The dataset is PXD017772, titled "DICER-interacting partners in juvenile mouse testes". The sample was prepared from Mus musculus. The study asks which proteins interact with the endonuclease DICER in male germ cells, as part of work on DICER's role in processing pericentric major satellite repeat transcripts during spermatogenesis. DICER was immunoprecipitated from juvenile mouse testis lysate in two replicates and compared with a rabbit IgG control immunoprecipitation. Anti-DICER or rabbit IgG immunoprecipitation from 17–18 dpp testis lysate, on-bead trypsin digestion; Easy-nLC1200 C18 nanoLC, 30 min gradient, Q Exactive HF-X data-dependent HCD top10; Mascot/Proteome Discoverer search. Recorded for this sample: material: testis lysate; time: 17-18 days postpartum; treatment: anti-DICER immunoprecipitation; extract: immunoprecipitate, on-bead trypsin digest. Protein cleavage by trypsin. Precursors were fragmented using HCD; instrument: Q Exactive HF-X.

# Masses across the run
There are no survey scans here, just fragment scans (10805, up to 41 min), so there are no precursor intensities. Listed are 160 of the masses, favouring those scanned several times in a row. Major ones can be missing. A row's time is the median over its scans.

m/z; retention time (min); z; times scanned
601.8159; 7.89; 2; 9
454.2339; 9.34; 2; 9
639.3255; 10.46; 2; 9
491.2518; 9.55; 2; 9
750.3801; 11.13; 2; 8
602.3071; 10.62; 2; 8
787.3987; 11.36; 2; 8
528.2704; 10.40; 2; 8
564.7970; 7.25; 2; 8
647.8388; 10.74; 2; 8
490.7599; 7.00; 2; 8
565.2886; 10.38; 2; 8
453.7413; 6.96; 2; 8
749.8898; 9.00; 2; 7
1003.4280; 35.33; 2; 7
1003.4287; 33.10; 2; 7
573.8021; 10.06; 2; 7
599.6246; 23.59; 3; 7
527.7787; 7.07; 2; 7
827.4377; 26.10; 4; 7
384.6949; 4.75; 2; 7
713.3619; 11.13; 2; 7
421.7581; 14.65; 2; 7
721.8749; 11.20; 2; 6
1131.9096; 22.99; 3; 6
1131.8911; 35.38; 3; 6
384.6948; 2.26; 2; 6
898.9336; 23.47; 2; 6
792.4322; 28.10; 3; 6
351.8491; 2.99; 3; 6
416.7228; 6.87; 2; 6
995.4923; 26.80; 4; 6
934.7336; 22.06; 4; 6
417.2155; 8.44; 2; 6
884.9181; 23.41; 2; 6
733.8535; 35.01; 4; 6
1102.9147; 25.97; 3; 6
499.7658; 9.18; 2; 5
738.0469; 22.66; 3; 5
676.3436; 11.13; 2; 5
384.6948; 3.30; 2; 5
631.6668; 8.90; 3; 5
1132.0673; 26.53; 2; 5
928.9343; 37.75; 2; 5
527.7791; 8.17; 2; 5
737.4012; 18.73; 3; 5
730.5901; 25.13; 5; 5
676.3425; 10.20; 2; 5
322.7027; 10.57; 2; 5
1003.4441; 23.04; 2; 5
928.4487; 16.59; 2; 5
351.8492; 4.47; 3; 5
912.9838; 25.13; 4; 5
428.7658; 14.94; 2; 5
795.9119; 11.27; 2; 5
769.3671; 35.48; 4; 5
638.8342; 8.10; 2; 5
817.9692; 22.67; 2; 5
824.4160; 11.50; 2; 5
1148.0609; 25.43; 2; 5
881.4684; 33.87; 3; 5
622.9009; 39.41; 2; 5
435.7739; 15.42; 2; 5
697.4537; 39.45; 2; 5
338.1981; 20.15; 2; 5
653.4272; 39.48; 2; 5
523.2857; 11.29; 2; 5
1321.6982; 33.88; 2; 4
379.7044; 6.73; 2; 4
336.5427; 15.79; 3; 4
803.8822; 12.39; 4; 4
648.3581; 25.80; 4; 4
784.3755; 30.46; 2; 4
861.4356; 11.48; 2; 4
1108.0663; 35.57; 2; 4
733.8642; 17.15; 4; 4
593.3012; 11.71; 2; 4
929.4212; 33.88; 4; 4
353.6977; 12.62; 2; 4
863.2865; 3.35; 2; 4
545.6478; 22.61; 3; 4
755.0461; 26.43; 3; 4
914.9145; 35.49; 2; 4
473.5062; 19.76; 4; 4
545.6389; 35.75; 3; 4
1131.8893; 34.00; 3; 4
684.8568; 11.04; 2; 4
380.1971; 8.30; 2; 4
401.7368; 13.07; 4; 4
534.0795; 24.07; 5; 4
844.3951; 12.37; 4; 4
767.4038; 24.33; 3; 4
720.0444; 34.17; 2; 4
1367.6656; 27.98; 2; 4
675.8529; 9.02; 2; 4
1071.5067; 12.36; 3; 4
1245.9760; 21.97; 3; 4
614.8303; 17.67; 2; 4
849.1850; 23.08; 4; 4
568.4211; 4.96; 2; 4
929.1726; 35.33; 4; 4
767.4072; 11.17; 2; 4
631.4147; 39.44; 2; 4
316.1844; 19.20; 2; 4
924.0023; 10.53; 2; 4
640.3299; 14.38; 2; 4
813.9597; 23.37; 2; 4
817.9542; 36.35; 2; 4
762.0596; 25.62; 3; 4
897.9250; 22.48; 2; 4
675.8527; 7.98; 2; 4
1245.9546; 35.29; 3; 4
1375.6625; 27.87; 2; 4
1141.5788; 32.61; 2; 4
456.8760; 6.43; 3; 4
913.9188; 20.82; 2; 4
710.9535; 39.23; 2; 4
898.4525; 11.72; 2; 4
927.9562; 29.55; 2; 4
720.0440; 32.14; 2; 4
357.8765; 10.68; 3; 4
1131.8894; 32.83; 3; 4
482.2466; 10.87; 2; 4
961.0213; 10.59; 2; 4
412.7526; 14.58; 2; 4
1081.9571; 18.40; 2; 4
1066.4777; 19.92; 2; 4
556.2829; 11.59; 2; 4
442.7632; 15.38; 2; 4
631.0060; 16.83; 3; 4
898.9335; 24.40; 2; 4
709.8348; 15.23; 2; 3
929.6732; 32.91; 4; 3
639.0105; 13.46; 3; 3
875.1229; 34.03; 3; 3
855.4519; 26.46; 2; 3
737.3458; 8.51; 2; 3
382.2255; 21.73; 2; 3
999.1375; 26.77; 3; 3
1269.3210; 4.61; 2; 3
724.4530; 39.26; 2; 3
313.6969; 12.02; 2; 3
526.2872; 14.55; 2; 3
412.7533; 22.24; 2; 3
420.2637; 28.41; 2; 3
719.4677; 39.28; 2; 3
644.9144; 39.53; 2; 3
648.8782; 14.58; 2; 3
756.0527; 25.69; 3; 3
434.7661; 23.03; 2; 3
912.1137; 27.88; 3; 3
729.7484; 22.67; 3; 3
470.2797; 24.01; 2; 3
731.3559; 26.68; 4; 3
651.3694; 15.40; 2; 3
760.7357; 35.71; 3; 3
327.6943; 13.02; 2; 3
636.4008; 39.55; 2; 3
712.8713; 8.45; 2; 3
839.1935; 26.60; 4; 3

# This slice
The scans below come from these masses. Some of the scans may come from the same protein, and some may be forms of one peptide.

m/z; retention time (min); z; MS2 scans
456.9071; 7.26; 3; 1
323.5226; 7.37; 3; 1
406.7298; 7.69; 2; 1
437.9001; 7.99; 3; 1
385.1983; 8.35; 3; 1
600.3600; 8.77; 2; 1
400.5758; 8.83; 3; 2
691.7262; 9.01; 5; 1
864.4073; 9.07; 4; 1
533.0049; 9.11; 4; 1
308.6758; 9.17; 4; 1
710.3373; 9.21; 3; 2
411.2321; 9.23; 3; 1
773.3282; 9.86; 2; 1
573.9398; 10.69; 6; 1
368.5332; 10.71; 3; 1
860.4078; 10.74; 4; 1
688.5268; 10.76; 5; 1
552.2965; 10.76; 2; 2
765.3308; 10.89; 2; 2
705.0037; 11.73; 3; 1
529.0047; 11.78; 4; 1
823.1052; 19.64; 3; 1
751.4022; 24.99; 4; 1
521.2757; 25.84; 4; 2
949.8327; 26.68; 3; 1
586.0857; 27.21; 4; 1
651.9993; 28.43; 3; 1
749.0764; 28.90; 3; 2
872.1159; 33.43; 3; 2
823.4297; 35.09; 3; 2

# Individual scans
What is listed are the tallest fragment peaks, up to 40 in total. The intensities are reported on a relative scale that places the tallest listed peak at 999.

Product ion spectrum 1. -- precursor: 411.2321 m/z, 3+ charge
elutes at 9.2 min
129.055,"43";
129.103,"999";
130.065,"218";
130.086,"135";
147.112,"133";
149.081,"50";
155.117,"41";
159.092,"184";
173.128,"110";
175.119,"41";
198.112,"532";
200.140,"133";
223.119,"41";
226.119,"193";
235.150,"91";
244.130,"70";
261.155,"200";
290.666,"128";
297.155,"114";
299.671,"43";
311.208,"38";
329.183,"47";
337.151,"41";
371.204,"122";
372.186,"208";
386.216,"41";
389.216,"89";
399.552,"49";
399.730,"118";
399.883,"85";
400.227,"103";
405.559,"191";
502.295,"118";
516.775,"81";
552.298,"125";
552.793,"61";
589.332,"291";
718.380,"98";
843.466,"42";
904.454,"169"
Suggested sequence: KAKWESLQNK 99%
Peak assignments:
147.112	y1
261.155	y2
389.216	y3
502.295	y4
589.332	y5
718.380	y6
904.454	y7
516.775	y8++
552.298	y9++
200.140	b2
843.466	b7
129.103	y1-H2O
130.086	y1-NH3
244.130	y2-NH3
371.204	y3-H2O
372.186	y3-NH3
311.208	b3-NH3
405.559	precursor-NH3+++
329.183	internal-SLQ
159.092	immonium W

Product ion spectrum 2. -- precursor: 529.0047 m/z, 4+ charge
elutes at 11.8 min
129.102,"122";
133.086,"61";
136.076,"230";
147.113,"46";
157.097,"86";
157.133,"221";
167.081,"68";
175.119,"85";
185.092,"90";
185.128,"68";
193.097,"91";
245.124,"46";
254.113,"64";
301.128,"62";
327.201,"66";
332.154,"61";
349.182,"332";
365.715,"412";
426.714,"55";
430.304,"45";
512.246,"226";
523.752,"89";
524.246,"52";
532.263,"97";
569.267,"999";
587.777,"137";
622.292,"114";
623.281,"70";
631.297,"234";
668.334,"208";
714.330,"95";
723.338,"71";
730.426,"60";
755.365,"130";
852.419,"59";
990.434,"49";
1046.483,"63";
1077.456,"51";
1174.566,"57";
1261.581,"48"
Suggested sequence: ALKDRMDSEQSPSVGYSSR 99%
Peak assignments:
175.119	y1
349.182	y3
512.246	y4
569.267	y5
668.334	y6
755.365	y7
852.419	y8
426.714	y8++
185.128	b2
1046.483	b9
523.752	b9++
587.777	b10++
1261.581	b11
631.297	b11++
723.338	b13++
245.124	y2-NH3
332.154	y3-NH3
622.292	b11-H2O++
714.330	b13-H2O++
157.133	a2
129.102	internal-VG-CO
157.097	internal-VG
167.081	internal-SP-H2O
185.092	internal-SP
136.076	immonium Y

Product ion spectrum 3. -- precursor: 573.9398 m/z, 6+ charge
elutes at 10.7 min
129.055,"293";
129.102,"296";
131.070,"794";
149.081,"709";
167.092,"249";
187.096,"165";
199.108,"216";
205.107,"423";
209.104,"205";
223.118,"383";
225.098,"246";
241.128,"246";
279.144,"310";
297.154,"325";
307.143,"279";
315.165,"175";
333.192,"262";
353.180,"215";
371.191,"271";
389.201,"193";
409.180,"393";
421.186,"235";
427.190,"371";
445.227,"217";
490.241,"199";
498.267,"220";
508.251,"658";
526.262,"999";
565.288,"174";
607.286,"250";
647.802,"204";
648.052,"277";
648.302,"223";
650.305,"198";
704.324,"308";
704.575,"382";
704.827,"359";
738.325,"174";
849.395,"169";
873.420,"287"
Suggested sequence: HSTTVVPEHAAHQGATRPSLENHDQMSVNC(+57.02)K 60%; or another sequence or form 40%
Peak assignments:
307.143	y2
421.186	y3
607.286	y5
738.325	y6
225.098	b2
427.190	b4
526.262	b5
129.102	y1-H2O
409.180	b4-H2O
508.251	b5-H2O
498.267	a5
389.201	internal-STTV

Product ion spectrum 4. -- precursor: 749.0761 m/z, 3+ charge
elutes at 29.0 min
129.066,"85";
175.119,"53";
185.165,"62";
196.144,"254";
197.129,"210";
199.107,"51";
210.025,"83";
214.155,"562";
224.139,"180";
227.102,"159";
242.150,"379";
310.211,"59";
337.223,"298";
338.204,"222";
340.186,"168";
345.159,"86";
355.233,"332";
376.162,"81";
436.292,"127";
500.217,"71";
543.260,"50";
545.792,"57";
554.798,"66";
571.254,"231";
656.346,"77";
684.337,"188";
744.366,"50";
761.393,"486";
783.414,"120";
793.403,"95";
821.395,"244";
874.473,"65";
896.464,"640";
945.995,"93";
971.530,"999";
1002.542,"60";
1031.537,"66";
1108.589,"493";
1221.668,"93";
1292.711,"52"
Suggested sequence: QILVPELC(+57.02)AIHPIPASLW(+31.99)R 90%
Peak assignments:
175.119	y1
761.393	y6
874.473	y7
971.530	y8
1108.589	y9
554.798	y9++
1221.668	y10
1292.711	y11
783.414	y13++
896.464	y15++
945.995	y16++
1002.542	y17++
242.150	b2
355.233	b3
376.162	y2-NH3
744.366	y6-NH3
545.792	y9-H2O++
224.139	b2-H2O
337.223	b3-H2O
338.204	b3-NH3
436.292	b4-H2O
214.155	a2
197.129	internal-VP
199.107	internal-PE-CO
227.102	internal-PE
310.211	internal-LVP
340.186	internal-PEL
345.159	internal-LC(+57.02)A
500.217	internal-PELC(+57.02)
571.254	internal-PELC(+57.02)A
684.337	internal-PELC(+57.02)AI

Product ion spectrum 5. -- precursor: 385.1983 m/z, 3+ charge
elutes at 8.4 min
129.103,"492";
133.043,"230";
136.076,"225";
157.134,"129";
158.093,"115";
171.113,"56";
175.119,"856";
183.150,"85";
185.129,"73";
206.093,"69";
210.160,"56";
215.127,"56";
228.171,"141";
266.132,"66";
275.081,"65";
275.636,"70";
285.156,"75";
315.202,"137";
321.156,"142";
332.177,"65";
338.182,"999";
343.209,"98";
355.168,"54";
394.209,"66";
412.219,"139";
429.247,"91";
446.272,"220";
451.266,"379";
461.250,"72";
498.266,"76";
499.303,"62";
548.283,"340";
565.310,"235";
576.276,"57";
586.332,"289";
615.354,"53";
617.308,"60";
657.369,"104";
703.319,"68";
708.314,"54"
Suggested sequence: KVSNC(+57.02)NLYR 99%
Peak assignments:
175.119	y1
338.182	y2
451.266	y3
565.310	y4
228.171	b2
315.202	b3
429.247	b4
215.127	b4++
703.319	b6
158.093	y1-NH3
321.156	y2-NH3
548.283	y4-NH3
708.314	y5-NH3
210.160	b2-H2O
412.219	b4-NH3
275.081	internal-NC(+57.02)
133.043	immonium C(cam)
136.076	immonium Y

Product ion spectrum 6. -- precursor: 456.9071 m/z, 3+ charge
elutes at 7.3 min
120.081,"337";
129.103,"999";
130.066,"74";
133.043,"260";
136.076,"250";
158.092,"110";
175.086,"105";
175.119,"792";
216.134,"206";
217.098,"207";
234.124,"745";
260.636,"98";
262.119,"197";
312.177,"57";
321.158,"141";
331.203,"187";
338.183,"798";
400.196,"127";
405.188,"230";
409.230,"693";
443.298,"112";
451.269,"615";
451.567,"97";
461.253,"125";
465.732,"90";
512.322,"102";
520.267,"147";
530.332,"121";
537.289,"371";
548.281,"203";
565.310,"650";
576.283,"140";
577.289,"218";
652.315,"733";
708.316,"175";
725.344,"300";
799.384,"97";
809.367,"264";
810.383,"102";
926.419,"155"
Compared with scan 5, the neutral mass is about 215.13 Da heavier. Recurring here: scan 5's y1, y2, y3 and y4. Shifted by that mass: scan 5's b2 to 443.298 (b4 here), b3 to 530.332 (b5 here).
Suggested sequence: SKKVSNC(+57.02)NLYR 99%
Peak assignments:
175.119	y1
338.183	y2
451.269	y3
565.310	y4
725.344	y5
926.419	y7
577.289	y9++
216.134	b2
443.298	b4
530.332	b5
158.092	y1-NH3
321.158	y2-NH3
548.281	y4-NH3
708.316	y5-NH3
512.322	b5-H2O
133.043	immonium C(cam)
136.076	immonium Y

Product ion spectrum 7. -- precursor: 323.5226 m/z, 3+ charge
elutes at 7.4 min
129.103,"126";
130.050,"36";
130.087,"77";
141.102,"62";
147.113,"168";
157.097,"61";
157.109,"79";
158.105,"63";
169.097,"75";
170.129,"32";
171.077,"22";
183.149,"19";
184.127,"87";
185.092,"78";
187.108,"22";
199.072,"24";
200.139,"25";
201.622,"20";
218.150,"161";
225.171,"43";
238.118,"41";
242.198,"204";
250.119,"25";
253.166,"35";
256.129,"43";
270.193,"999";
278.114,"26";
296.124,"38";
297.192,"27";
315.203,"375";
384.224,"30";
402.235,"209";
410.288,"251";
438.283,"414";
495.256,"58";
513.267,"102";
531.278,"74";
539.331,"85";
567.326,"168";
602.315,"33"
Suggested sequence: RLPAESPAK 99%
Peak assignments:
147.113	y1
218.150	y2
315.203	y3
158.105	y3++
402.235	y4
201.622	y4++
531.278	y5
602.315	y6
270.193	b2
184.127	b3++
438.283	b4
567.326	b5
129.103	y1-H2O
130.087	y1-NH3
200.139	y2-H2O
297.192	y3-H2O
384.224	y4-H2O
513.267	y5-H2O
253.166	b2-NH3
242.198	a2
410.288	a4
539.331	a5
141.102	internal-PA-CO
157.097	internal-SP-CO
169.097	internal-PA
185.092	internal-SP
238.118	internal-SPA-H2O
256.129	internal-SPA

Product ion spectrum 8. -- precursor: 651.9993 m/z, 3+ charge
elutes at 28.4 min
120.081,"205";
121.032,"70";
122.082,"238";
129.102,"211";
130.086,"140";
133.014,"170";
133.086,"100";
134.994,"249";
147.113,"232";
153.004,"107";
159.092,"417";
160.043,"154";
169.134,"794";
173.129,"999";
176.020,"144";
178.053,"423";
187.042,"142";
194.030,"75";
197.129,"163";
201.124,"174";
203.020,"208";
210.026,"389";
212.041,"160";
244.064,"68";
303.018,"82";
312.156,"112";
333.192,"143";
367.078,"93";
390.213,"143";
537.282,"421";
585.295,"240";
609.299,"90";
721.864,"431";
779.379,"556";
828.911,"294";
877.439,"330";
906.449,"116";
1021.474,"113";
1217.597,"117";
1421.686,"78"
Suggested sequence: SLPVDFRYPNLDFGWK 99%
Peak assignments:
147.113	y1
333.192	y2
390.213	y3
537.282	y4
721.864	y11++
779.379	y12++
828.911	y13++
877.439	y14++
585.295	y14+++
201.124	b2
129.102	y1-H2O
130.086	y1-NH3
173.129	a2
169.134	internal-PV-CO
197.129	internal-PV
312.156	internal-PVD
120.081	immonium F
159.092	immonium W

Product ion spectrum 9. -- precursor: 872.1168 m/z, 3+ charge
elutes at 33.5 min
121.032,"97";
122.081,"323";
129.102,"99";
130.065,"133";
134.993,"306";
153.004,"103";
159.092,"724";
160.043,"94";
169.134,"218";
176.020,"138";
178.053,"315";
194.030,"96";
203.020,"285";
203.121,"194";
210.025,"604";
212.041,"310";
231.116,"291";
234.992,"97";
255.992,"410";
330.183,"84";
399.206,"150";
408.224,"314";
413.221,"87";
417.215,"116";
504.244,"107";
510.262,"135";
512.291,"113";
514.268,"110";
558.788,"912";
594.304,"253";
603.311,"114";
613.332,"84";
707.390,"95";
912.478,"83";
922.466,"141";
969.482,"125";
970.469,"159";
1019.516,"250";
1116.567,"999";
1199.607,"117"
Suggested sequence: MVVSIFDPPVNWLPPGYVVNQDK 90%
Peak assignments:
504.244	y4
603.311	y5
922.466	y8
1019.516	y9
510.262	y9++
1116.567	y10
558.788	y10++
969.482	y17++
231.116	b2
330.183	b3
417.215	b4
1199.607	b11
129.102	y1-H2O
399.206	b4-H2O
512.291	b5-H2O
203.121	a2
408.224	internal-PPVN
514.268	internal-PPGYV
594.304	internal-PPVNW
613.332	internal-PPGYVV
707.390	internal-PPVNWL
159.092	immonium W

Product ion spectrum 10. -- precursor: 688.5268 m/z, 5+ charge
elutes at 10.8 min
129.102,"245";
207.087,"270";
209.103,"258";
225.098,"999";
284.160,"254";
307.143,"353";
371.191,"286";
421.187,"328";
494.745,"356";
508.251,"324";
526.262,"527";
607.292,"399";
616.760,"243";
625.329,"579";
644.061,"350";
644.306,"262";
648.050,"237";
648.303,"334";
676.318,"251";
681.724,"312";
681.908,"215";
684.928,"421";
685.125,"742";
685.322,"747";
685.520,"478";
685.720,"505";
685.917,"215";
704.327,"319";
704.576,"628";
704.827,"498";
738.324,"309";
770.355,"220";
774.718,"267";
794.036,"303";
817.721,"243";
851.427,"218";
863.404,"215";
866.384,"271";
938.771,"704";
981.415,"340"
Suggested sequence: HSTTVVPEHAAHQGATRPSLENHDQMSVNC(+57.02)K 90%
Peak assignments:
307.143	y2
421.187	y3
607.292	y5
738.324	y6
866.384	y7
981.415	y8
616.760	y10++
770.355	y20+++
794.036	y21+++
817.721	y22+++
863.404	y23+++
938.771	y25+++
225.098	b2
526.262	b5
625.329	b6
851.427	b8
494.745	b9++
129.102	y1-H2O
207.087	b2-H2O
508.251	b5-H2O
684.928	precursor-H2O^5
685.125	precursor-NH3^5
209.103	internal-HA
685.322	precursor-NH3^5 M+1
685.520	precursor-NH3^5 M+2
685.720	precursor-NH3^5 M+3

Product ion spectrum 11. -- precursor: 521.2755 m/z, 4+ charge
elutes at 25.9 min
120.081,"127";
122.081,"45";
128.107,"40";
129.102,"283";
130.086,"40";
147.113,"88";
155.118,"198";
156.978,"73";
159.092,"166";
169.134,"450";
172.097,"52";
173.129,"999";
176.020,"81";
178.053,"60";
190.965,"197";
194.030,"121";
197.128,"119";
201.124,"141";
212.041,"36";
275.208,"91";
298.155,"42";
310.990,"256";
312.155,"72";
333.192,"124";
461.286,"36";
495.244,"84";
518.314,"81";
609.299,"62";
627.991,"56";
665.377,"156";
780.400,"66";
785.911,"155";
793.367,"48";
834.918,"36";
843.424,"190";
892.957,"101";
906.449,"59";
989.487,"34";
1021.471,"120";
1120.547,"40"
Compared with scan 8, this peptide measures about 128.10 Da heavier. Shared peaks include that scan's b2 and y1. Shifted by that mass, divided by the ion's charge: that scan's y2 to 461.286 (y3 here), y3 to 518.314 (y4 here), y4 to 665.377 (y5 here), y11++ to 785.911 (y12++ here), y12++ to 843.424 (y13++ here).
Suggested sequence: SLPVDFRYPNLDFGWKK 99%
Peak assignments:
147.113	y1
275.208	y2
461.286	y3
518.314	y4
665.377	y5
333.192	y5++
780.400	y6
785.911	y12++
843.424	y13++
892.957	y14++
627.991	y15+++
201.124	b2
129.102	y1-H2O
130.086	y1-NH3
834.918	y13-NH3++
173.129	a2
169.134	internal-PV-CO
197.128	internal-PV
312.155	internal-PVD
120.081	immonium F
159.092	immonium W

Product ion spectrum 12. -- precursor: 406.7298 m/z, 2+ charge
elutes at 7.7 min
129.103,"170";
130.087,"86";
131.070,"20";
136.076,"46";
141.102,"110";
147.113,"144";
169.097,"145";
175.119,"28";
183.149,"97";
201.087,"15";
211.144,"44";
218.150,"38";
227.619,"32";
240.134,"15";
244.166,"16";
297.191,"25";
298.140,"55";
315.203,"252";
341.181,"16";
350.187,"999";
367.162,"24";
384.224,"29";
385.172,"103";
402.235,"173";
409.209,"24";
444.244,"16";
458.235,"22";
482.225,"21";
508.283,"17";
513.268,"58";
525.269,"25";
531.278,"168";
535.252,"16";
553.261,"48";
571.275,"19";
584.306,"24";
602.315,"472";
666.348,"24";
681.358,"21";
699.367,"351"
Compared with scan 7, this peptide measures about 156.10 Da lighter. Recurring here: scan 7's y1, y2, y3, y4, y5 and y6.
Suggested sequence: LPAESPAK 99%
Peak assignments:
147.113	y1
218.150	y2
315.203	y3
402.235	y4
531.278	y5
602.315	y6
699.367	y7
350.187	y7++
211.144	b2
666.348	b7
129.103	y1-H2O
130.087	y1-NH3
297.191	y3-H2O
384.224	y4-H2O
513.268	y5-H2O
584.306	y6-H2O
681.358	y7-H2O
341.181	y7-H2O++
183.149	a2
141.102	internal-PA-CO
169.097	internal-PA
201.087	internal-AE
298.140	internal-PAE
385.172	internal-PAES
482.225	internal-PAESP
553.261	internal-PAESPA

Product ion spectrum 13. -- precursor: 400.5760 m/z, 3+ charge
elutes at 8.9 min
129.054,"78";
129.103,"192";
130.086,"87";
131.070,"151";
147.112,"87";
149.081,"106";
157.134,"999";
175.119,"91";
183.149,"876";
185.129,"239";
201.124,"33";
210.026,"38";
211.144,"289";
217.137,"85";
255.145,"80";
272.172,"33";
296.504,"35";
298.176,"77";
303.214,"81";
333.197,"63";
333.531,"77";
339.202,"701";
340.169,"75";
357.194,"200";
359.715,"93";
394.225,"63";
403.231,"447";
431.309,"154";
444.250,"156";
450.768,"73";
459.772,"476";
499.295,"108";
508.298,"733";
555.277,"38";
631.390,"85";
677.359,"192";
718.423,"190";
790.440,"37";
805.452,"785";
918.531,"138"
Suggested sequence: ALPLSSAEKRK 99%
Peak assignments:
147.112	y1
303.214	y2
431.309	y3
631.390	y5
718.423	y6
359.715	y6++
805.452	y7
403.231	y7++
918.531	y8
459.772	y8++
508.298	y9++
339.202	y9+++
185.129	b2
129.103	y1-H2O
130.086	y1-NH3
394.225	y7-H2O++
450.768	y8-H2O++
499.295	y9-H2O++
157.134	a2
183.149	internal-LP-CO
201.124	internal-LS
211.144	internal-LP
298.176	internal-PLS

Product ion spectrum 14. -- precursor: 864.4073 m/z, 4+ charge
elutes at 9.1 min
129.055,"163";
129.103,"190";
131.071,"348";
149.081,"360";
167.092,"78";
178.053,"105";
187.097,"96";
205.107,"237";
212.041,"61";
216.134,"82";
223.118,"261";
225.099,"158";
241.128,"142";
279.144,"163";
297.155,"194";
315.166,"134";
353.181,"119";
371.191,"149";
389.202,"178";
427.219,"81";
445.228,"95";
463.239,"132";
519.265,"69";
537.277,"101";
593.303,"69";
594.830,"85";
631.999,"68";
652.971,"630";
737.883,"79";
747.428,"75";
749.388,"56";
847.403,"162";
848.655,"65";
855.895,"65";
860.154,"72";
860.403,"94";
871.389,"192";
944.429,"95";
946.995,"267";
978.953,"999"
Suggested sequence: HSTTVVPEHAAHQGATRPSLENHDQM(+15.99)SVNC(+57.02)K 60%; or another sequence or form 40%
Peak assignments:
225.099	b2
129.103	y1-H2O
860.154	precursor-NH3++++
860.403	precursor-NH3++++ M+1

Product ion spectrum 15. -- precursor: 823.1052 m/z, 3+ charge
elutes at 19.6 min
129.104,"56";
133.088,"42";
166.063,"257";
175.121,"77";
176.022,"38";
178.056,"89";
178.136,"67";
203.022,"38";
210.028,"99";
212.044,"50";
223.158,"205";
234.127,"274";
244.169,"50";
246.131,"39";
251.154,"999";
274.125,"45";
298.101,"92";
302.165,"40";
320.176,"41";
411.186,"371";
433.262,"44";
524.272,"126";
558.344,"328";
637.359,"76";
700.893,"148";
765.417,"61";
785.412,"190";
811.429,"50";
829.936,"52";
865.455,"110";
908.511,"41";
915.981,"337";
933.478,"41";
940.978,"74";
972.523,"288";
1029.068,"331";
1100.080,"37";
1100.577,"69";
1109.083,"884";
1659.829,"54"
Suggested sequence: LHC(+57.02)LLTAEELRAQTASDAGVGVR 90%
Peak assignments:
175.121	y1
558.344	y6
700.893	y14++
765.417	y15++
829.936	y16++
865.455	y17++
915.981	y18++
972.523	y19++
1029.068	y20++
1109.083	y21++
785.412	y22+++
251.154	b2
411.186	b3
524.272	b4
637.359	b5
1100.080	y21-H2O++
1100.577	y21-NH3++
223.158	a2
246.131	internal-C(+57.02)L-CO
274.125	internal-C(+57.02)L
298.101	internal-HC(+57.02)

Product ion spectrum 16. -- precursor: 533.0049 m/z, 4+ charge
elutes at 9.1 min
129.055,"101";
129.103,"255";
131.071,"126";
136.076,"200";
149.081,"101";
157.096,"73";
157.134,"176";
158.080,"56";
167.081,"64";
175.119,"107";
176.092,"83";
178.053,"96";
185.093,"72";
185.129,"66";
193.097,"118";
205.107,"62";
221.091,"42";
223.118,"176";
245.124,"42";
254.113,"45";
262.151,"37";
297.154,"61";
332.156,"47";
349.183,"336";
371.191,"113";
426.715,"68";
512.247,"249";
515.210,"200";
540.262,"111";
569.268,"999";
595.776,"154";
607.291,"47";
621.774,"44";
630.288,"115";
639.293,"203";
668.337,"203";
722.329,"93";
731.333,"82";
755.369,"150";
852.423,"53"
Compared with scan 2, the neutral mass is about 16.00 Da heavier. Recurring here: scan 2's y1, y3, y4, y5, y6, y7, y8 and y8++. Shifted by that mass, divided by the ion's charge: scan 2's b10++ to 595.776, b11++ to 639.293, b13++ to 731.333.
Suggested sequence: ALKDRM(+15.99)DSEQSPSVGYSSR 99%
Peak assignments:
175.119	y1
262.151	y2
349.183	y3
512.247	y4
569.268	y5
668.337	y6
755.369	y7
852.423	y8
426.715	y8++
185.129	b2
595.776	b10++
639.293	b11++
731.333	b13++
245.124	y2-NH3
332.156	y3-NH3
630.288	b11-H2O++
722.329	b13-H2O++
157.134	a2
129.103	internal-VG-CO
157.096	internal-VG
167.081	internal-SP-H2O
185.093	internal-SP
193.097	internal-GY-CO
221.091	internal-GY
371.191	internal-SPSV
136.076	immonium Y

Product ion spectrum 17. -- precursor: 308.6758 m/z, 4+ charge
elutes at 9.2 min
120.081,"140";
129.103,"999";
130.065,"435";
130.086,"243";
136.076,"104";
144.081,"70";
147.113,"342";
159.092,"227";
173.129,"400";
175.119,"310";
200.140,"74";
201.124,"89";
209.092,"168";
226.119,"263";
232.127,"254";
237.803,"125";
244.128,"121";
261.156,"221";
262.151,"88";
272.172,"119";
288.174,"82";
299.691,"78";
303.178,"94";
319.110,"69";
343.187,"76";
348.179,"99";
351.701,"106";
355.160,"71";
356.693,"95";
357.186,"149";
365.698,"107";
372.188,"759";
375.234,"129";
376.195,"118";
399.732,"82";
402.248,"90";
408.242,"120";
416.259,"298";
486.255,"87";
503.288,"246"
Same neutral mass as scan 1, in a different charge state and at about the same time. The peaks in common include scan 1's b2, y1 and y2.
Suggested sequence: KAKWESLQNK 90%
Peak assignments:
147.113	y1
261.156	y2
200.140	b2
365.698	b6++
129.103	y1-H2O
130.086	y1-NH3
244.128	y2-NH3
372.188	y3-NH3
356.693	b6-H2O++
357.186	b6-NH3++
159.092	immonium W

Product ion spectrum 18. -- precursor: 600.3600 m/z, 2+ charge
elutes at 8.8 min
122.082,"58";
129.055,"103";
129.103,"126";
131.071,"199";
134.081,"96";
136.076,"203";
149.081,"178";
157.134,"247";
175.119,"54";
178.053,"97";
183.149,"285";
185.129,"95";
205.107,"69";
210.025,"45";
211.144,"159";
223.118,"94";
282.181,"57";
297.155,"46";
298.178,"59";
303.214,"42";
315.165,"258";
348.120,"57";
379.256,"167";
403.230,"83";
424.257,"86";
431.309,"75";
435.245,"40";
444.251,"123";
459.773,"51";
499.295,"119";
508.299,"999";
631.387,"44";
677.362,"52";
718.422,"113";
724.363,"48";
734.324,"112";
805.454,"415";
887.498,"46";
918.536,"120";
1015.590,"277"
The same neutral mass as scan 13, in a different charge state and at about the same time. Shared peaks include that scan's y3, y5, y6, y7, y7++, y8, y8++ and y9++.
Suggested sequence: ALPLSSAEKRK 99%
Peak assignments:
303.214	y2
431.309	y3
631.387	y5
718.422	y6
805.454	y7
403.230	y7++
918.536	y8
459.773	y8++
1015.590	y9
508.299	y9++
185.129	b2
282.181	b3
129.103	y1-H2O
499.295	y9-H2O++
157.134	a2
183.149	internal-LP-CO
211.144	internal-LP
298.178	internal-PLS

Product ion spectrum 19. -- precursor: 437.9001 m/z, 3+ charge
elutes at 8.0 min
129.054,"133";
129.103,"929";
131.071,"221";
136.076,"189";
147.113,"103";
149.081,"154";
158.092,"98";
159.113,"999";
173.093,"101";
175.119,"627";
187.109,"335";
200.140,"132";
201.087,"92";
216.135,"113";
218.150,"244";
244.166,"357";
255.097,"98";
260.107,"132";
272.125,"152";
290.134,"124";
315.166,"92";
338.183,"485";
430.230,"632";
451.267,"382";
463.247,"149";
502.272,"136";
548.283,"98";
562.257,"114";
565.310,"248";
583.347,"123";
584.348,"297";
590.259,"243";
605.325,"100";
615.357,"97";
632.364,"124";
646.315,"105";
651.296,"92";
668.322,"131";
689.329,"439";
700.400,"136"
Relative to scan 6, the neutral mass is about 57.02 Da lighter. Shared peaks include that scan's b2, y1, y2, y3 and y4. Shifted by that mass: scan 6's y5 to 668.322.
Suggested sequence: SKKVSNCNLYR 99%
Peak assignments:
175.119	y1
338.183	y2
451.267	y3
565.310	y4
668.322	y5
216.135	b2
158.092	y1-NH3
548.283	y4-NH3
651.296	y5-NH3
136.076	immonium Y

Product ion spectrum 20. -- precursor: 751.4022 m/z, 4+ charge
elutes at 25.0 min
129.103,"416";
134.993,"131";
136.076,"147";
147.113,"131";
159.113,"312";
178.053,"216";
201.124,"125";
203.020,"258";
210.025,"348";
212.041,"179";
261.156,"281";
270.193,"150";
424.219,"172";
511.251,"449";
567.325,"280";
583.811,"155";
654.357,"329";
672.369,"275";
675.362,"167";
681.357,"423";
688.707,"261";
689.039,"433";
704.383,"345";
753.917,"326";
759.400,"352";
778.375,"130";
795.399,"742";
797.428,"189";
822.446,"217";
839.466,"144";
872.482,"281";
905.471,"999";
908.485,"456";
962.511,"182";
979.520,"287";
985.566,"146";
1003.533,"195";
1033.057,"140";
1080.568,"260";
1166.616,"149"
Relative to scan 7, the neutral mass is about 2034.03 Da heavier. The peaks in common include that scan's b2, b5 and y1.
Suggested sequence: RLPAESPAKLQSEVSTDLTAINGLSYNK 99%
Peak assignments:
147.113	y1
261.156	y2
424.219	y3
511.251	y4
681.357	y6
795.399	y7
908.485	y8
979.520	y9
1080.568	y10
270.193	b2
567.325	b5
654.357	b6
822.446	b8
704.383	b13++
753.917	b14++
797.428	b15++
905.471	b17++
675.362	b19+++
129.103	y1-H2O
778.375	y7-NH3
1166.616	y22-NH3++
1003.533	b19-H2O++
201.124	internal-LS
136.076	immonium Y

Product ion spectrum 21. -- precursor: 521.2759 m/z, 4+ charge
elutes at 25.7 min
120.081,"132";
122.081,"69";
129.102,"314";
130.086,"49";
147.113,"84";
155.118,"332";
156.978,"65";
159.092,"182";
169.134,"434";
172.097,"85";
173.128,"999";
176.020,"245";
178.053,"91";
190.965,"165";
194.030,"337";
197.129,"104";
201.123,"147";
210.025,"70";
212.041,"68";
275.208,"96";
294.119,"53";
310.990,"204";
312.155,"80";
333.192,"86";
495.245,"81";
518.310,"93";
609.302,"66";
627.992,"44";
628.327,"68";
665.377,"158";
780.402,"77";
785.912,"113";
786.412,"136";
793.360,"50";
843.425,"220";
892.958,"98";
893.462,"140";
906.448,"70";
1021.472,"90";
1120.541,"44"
Same precursor as scan 11 and at about the same time. Recurring here: that scan's y4, y5, y5++, y6, y12++, y13++, y14++ and y15+++.
Suggested sequence: SLPVDFRYPNLDFGWKK 99%
Peak assignments:
147.113	y1
275.208	y2
518.310	y4
665.377	y5
333.192	y5++
780.402	y6
785.912	y12++
843.425	y13++
892.958	y14++
627.992	y15+++
201.123	b2
129.102	y1-H2O
130.086	y1-NH3
173.128	a2
169.134	internal-PV-CO
197.129	internal-PV
312.155	internal-PVD
120.081	immonium F
159.092	immonium W
628.327	y15+++ M+1
786.412	y12++ M+1
893.462	y14++ M+1

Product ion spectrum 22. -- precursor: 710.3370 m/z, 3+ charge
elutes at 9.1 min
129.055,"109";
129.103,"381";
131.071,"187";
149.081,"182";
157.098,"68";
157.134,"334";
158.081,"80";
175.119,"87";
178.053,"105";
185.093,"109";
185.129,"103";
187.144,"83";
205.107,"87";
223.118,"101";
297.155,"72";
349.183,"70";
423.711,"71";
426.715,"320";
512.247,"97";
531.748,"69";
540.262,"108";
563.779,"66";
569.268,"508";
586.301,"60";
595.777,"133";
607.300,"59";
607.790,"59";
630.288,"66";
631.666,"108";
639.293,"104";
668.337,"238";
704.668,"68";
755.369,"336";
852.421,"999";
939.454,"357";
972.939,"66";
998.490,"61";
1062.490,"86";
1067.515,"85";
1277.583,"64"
Same neutral mass as scan 16, in a different charge state and at about the same time. The peaks in common include that scan's y1, y3, y4, y5, y6, y7, y8 and y8++.
Suggested sequence: ALKDRM(+15.99)DSEQSPSVGYSSR 99%
Peak assignments:
175.119	y1
349.183	y3
512.247	y4
569.268	y5
668.337	y6
755.369	y7
852.421	y8
426.715	y8++
939.454	y9
1067.515	y10
972.939	y17++
185.129	b2
423.711	b7++
1062.490	b9
531.748	b9++
595.777	b10++
1277.583	b11
639.293	b11++
998.490	b9-CH4SO
630.288	b11-H2O++
157.134	a2
704.668	precursor-NH3+++
129.103	internal-VG-CO
157.098	internal-VG
185.093	internal-SP

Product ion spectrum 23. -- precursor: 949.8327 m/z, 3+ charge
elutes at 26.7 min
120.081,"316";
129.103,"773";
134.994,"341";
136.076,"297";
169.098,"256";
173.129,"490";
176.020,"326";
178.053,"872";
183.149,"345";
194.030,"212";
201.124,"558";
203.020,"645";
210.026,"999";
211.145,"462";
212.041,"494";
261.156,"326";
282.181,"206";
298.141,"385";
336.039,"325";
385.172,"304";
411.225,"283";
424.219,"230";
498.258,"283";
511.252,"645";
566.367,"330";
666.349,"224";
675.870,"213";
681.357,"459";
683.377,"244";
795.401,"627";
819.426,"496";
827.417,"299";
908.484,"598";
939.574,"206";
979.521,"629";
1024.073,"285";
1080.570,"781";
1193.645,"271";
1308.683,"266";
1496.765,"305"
Suggested sequence: LPAESPAKLQSEVSTDLTAINGLSYNK picked at isotope +1 99%
Peak assignments:
261.156	y2
424.219	y3
511.252	y4
681.357	y6
795.401	y7
908.484	y8
979.521	y9
1080.570	y10
1193.645	y11
1308.683	y12
1496.765	y14
211.145	b2
282.181	b3
411.225	b4
498.258	b5
666.349	b7
675.870	b13++
827.417	b16++
129.103	y1-H2O
183.149	a2
169.098	internal-PA
173.129	internal-LS-CO
201.124	internal-LS
298.141	internal-PAE
385.172	internal-PAES
136.076	immonium Y

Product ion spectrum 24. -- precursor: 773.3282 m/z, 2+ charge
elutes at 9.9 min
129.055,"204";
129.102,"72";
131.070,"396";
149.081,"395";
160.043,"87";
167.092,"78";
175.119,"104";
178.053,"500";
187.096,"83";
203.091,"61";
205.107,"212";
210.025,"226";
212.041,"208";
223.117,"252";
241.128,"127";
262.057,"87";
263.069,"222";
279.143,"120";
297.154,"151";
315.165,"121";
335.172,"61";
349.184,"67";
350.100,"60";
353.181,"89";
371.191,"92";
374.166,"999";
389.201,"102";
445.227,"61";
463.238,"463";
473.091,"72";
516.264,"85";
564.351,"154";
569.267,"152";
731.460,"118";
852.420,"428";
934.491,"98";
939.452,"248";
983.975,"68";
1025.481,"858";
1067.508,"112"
Against scan 22, this peptide measures about 583.35 Da lighter. The peaks in common include that scan's y1, y3, y5, y8, y9 and y10.
Suggested sequence: M(+15.99)DSEQSPSVGYSSR 99%
Peak assignments:
175.119	y1
349.184	y3
569.267	y5
852.420	y8
939.452	y9
1067.508	y10
263.069	b2
350.100	b3

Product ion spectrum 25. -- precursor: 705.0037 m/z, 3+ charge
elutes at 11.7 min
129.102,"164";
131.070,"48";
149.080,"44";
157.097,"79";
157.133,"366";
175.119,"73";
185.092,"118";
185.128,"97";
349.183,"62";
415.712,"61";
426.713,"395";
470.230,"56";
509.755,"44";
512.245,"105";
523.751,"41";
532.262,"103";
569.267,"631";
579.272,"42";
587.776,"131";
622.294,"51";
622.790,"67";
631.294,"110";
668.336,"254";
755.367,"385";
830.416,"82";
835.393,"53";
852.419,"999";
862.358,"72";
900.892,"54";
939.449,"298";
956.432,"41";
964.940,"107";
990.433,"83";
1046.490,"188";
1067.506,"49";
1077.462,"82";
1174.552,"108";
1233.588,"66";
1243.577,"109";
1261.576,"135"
Same neutral mass as scan 2, in a different charge state and at about the same time. Shared peaks include that scan's y1, y3, y4, y5, y6, y7, y8 and y8++.
Suggested sequence: ALKDRMDSEQSPSVGYSSR 99%
Peak assignments:
175.119	y1
349.183	y3
512.245	y4
569.267	y5
668.336	y6
755.367	y7
852.419	y8
426.713	y8++
939.449	y9
470.230	y9++
1067.506	y10
900.892	y16++
964.940	y17++
185.128	b2
830.416	b7
415.712	b7++
1046.490	b9
523.751	b9++
1174.552	b10
587.776	b10++
1261.576	b11
631.294	b11++
835.393	y8-NH3
956.432	y17-NH3++
1243.577	b11-H2O
622.294	b11-H2O++
157.133	a2
1233.588	a11
129.102	internal-VG-CO
157.097	internal-VG
185.092	internal-SP

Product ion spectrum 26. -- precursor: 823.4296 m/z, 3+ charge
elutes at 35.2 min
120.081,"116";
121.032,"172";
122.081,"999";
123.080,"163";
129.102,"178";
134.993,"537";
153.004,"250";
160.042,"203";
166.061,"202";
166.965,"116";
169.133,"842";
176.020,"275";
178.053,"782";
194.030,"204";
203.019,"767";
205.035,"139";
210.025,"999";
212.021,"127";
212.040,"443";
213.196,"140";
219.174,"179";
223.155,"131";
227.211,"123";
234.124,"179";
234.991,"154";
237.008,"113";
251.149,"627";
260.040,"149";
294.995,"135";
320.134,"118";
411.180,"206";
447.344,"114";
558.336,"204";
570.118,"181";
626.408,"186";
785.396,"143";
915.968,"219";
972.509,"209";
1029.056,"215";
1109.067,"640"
Suggested sequence: LHC(+57.02)LLTAEELRAQTASDAGVGVR picked at isotope +1 60%; or another sequence or form 40%
Peak assignments:
558.336	y6
915.968	y18++
972.509	y19++
1029.056	y20++
1109.067	y21++
785.396	y22+++
251.149	b2
411.180	b3
223.155	a2

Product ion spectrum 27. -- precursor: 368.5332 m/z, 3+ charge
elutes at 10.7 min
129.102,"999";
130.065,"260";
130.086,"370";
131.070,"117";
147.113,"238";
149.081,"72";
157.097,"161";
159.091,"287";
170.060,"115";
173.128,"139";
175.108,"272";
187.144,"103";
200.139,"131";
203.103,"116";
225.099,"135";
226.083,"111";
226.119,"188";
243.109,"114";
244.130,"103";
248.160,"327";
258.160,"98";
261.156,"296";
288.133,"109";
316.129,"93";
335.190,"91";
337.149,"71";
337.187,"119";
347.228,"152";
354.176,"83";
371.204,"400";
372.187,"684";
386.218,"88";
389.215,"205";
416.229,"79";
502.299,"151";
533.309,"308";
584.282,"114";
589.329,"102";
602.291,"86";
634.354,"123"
Relative to scan 1, this peptide measures about 128.10 Da lighter. Recurring here: that scan's y1, y2, y3, y4 and y5.
Suggested sequence: AKWESLQNK 99%
Peak assignments:
147.113	y1
261.156	y2
389.215	y3
502.299	y4
589.329	y5
200.139	b2
386.218	b3
602.291	b5
129.102	y1-H2O
130.086	y1-NH3
244.130	y2-NH3
371.204	y3-H2O
372.187	y3-NH3
584.282	b5-H2O
159.091	immonium W

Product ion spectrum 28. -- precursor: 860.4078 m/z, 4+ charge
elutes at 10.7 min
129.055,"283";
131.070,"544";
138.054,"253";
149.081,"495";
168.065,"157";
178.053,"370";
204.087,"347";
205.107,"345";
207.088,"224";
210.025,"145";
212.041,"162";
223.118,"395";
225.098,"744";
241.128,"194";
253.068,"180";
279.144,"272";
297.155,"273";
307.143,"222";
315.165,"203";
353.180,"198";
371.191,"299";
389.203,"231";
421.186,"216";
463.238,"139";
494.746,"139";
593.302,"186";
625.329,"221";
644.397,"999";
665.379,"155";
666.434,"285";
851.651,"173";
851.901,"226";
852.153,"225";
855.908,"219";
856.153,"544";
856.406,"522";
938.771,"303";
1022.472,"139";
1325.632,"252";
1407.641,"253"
The same neutral mass as scan 10, at another charge and at about the same time. Shared peaks include that scan's b2, b6, b9++, y2, y3 and y25+++.
Suggested sequence: HSTTVVPEHAAHQGATRPSLENHDQMSVNC(+57.02)K 60%; or another sequence or form 40%
Peak assignments:
307.143	y2
421.186	y3
1022.472	y18++
1407.641	y25++
938.771	y25+++
225.098	b2
625.329	b6
494.746	b9++
207.088	b2-H2O
855.908	precursor-H2O++++
856.153	precursor-NH3++++
389.203	internal-STTV
856.406	precursor-NH3++++ M+1

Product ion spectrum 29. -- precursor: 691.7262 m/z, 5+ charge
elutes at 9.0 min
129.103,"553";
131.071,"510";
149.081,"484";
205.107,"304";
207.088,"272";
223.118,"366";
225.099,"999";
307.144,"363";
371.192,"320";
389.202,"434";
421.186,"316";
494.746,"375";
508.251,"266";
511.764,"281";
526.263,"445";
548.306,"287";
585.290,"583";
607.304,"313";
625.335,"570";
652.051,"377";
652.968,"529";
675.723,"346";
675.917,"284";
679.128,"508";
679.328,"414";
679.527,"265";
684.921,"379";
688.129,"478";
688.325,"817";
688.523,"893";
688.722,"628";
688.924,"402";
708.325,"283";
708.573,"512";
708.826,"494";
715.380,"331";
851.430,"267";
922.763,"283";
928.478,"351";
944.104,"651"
Compared with scan 10, the neutral mass is about 16.00 Da heavier. Recurring here: scan 10's b2, b5, b6, b8, b9++, y2 and y3. Moved by the same mass, divided by the ion's charge: scan 10's y25+++ to 944.104.
Suggested sequence: HSTTVVPEHAAHQGATRPSLENHDQM(+15.99)SVNC(+57.02)K 60%; or another sequence or form 40%
Peak assignments:
307.144	y2
421.186	y3
944.104	y25+++
225.099	b2
526.263	b5
625.335	b6
851.430	b8
494.746	b9++
129.103	y1-H2O
207.088	b2-H2O
508.251	b5-H2O
688.129	precursor-H2O^5
688.325	precursor-NH3^5
389.202	internal-STTV
688.523	precursor-NH3^5 M+1
688.722	precursor-NH3^5 M+2
688.924	precursor-NH3^5 M+3

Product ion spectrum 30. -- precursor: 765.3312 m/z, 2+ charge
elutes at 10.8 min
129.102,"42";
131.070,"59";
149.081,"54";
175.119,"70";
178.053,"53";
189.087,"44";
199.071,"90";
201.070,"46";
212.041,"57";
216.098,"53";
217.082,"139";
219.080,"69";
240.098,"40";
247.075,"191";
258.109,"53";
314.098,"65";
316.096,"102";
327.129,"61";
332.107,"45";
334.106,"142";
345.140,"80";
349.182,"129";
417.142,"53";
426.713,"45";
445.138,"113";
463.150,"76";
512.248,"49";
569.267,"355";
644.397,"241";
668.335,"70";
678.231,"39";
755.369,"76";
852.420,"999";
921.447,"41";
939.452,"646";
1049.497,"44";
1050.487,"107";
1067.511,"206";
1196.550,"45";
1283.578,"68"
Relative to scan 24, this peptide measures about 15.99 Da lighter. The peaks in common include that scan's y1, y3, y5, y8, y9 and y10. Moved by the same mass: scan 24's b2 to 247.075, b3 to 334.106.
Suggested sequence: MDSEQSPSVGYSSR 99%
Peak assignments:
175.119	y1
349.182	y3
512.248	y4
569.267	y5
668.335	y6
755.369	y7
852.420	y8
426.713	y8++
939.452	y9
1067.511	y10
1196.550	y11
1283.578	y12
247.075	b2
334.106	b3
463.150	b4
921.447	y9-H2O
1049.497	y10-H2O
1050.487	y10-NH3
316.096	b3-H2O
445.138	b4-H2O
219.080	a2
189.087	internal-SE-CO
199.071	internal-SE-H2O
216.098	internal-QS
217.082	internal-SE
240.098	internal-EQ-H2O
258.109	internal-EQ
314.098	internal-DSE-H2O
327.129	internal-SEQ-H2O
332.107	internal-DSE
345.140	internal-SEQ

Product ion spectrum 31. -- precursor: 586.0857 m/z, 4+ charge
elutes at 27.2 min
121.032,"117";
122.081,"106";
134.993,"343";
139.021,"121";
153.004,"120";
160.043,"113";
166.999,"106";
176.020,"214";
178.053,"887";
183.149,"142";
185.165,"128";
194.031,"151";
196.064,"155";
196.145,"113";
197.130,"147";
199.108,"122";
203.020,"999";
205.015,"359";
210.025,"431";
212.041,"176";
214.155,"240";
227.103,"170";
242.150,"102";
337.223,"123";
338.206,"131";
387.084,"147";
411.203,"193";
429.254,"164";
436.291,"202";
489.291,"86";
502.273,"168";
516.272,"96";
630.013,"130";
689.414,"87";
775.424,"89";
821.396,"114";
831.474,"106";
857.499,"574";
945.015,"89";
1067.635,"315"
Relative to scan 4, the neutral mass is about 96.11 Da heavier. The peaks in common include scan 4's b2. Moved by the same mass, divided by the ion's charge: that scan's y6 to 857.499 (y7 here), y8 to 1067.635 (y9 here), y13++ to 831.474 (y14++ here).
Suggested sequence: QILVPELC(+57.02)AIHPIPASLWRK 90%
Peak assignments:
489.291	y3
689.414	y5
857.499	y7
429.254	y7++
1067.635	y9
831.474	y14++
630.013	y16+++
242.150	b2
337.223	b3-H2O
338.206	b3-NH3
436.291	b4-H2O
214.155	a2

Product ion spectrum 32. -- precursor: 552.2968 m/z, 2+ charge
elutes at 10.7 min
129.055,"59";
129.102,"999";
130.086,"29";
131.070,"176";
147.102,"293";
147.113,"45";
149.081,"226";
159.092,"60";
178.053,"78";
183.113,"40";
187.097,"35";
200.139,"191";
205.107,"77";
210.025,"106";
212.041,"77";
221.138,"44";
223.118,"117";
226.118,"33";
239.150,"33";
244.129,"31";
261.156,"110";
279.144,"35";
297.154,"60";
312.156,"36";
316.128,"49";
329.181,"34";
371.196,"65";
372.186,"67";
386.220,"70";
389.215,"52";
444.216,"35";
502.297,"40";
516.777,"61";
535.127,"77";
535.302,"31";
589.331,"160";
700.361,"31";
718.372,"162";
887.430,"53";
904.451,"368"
The same neutral mass as scan 27, in a different charge state and at about the same time. The peaks in common include that scan's b2, b3, y1, y2, y3, y4 and y5.
Suggested sequence: AKWESLQNK 99%
Peak assignments:
147.113	y1
261.156	y2
389.215	y3
502.297	y4
589.331	y5
718.372	y6
904.451	y7
516.777	y8++
200.139	b2
386.220	b3
129.102	y1-H2O
130.086	y1-NH3
244.129	y2-NH3
372.186	y3-NH3
700.361	y6-H2O
887.430	y7-NH3
444.216	y7-NH3++
183.113	b2-NH3
329.181	internal-SLQ
159.092	immonium W

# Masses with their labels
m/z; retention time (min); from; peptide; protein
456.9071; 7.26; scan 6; SKKVSNC(+57.02)NLYR; Dicer1
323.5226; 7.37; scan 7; RLPAESPAK; Dicer1
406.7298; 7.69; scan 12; LPAESPAK; Dicer1
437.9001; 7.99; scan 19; SKKVSNCNLYR; Dicer1
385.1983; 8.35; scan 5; KVSNC(+57.02)NLYR; Dicer1
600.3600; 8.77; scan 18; ALPLSSAEKRK; Dicer1
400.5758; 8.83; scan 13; ALPLSSAEKRK; Dicer1
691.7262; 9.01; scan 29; HSTTVVPEHAAHQGATRPSLENHDQM(+15.99)SVNC(+57.02)K (uncertain); Dicer1, if the peptide is right
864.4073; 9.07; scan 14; HSTTVVPEHAAHQGATRPSLENHDQM(+15.99)SVNC(+57.02)K (uncertain); Dicer1, if the peptide is right
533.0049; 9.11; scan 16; ALKDRM(+15.99)DSEQSPSVGYSSR; Dicer1
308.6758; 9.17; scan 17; KAKWESLQNK; Dicer1
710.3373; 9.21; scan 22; ALKDRM(+15.99)DSEQSPSVGYSSR; Dicer1
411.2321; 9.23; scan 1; KAKWESLQNK; Dicer1
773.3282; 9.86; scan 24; M(+15.99)DSEQSPSVGYSSR; Dicer1
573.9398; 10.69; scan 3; HSTTVVPEHAAHQGATRPSLENHDQMSVNC(+57.02)K (uncertain); Dicer1, if the peptide is right
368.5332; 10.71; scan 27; AKWESLQNK; Dicer1
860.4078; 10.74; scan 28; HSTTVVPEHAAHQGATRPSLENHDQMSVNC(+57.02)K (uncertain); Dicer1, if the peptide is right
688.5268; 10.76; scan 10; HSTTVVPEHAAHQGATRPSLENHDQMSVNC(+57.02)K; Dicer1
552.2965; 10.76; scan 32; AKWESLQNK; Dicer1
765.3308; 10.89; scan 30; MDSEQSPSVGYSSR; Dicer1
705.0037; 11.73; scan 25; ALKDRMDSEQSPSVGYSSR; Dicer1
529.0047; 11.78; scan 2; ALKDRMDSEQSPSVGYSSR; Dicer1
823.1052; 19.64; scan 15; LHC(+57.02)LLTAEELRAQTASDAGVGVR; Dicer1
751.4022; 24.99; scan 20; RLPAESPAKLQSEVSTDLTAINGLSYNK; Dicer1
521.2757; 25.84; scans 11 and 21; SLPVDFRYPNLDFGWKK; Dicer1
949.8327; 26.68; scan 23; LPAESPAKLQSEVSTDLTAINGLSYNK picked at isotope +1; Dicer1
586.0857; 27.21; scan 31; QILVPELC(+57.02)AIHPIPASLWRK; Dicer1
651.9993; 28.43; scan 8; SLPVDFRYPNLDFGWK; Dicer1
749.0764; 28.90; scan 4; QILVPELC(+57.02)AIHPIPASLW(+31.99)R; Dicer1
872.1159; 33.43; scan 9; MVVSIFDPPVNWLPPGYVVNQDK; Dicer1
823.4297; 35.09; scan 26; LHC(+57.02)LLTAEELRAQTASDAGVGVR picked at isotope +1 (uncertain); Dicer1, if the peptide is right

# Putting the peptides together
- Scans 1, 2, 4, 5, 6, 7, 8, 9, 10, 11, 12, 13, 15, 16, 17, 18, 19, 20, 21, 22, 23, 24, 25, 27, 30, 31 and 32: 18 peptides of Endoribonuclease Dicer (Dicer1, Q8R418). These scans cover residues 1011-1050, 1061-1100, 1124-1182, 1270-1288, 1348-1358 and 1369-1391 of its 1916 residues. Scans 3, 14, 26, 28 and 29 may belong here too.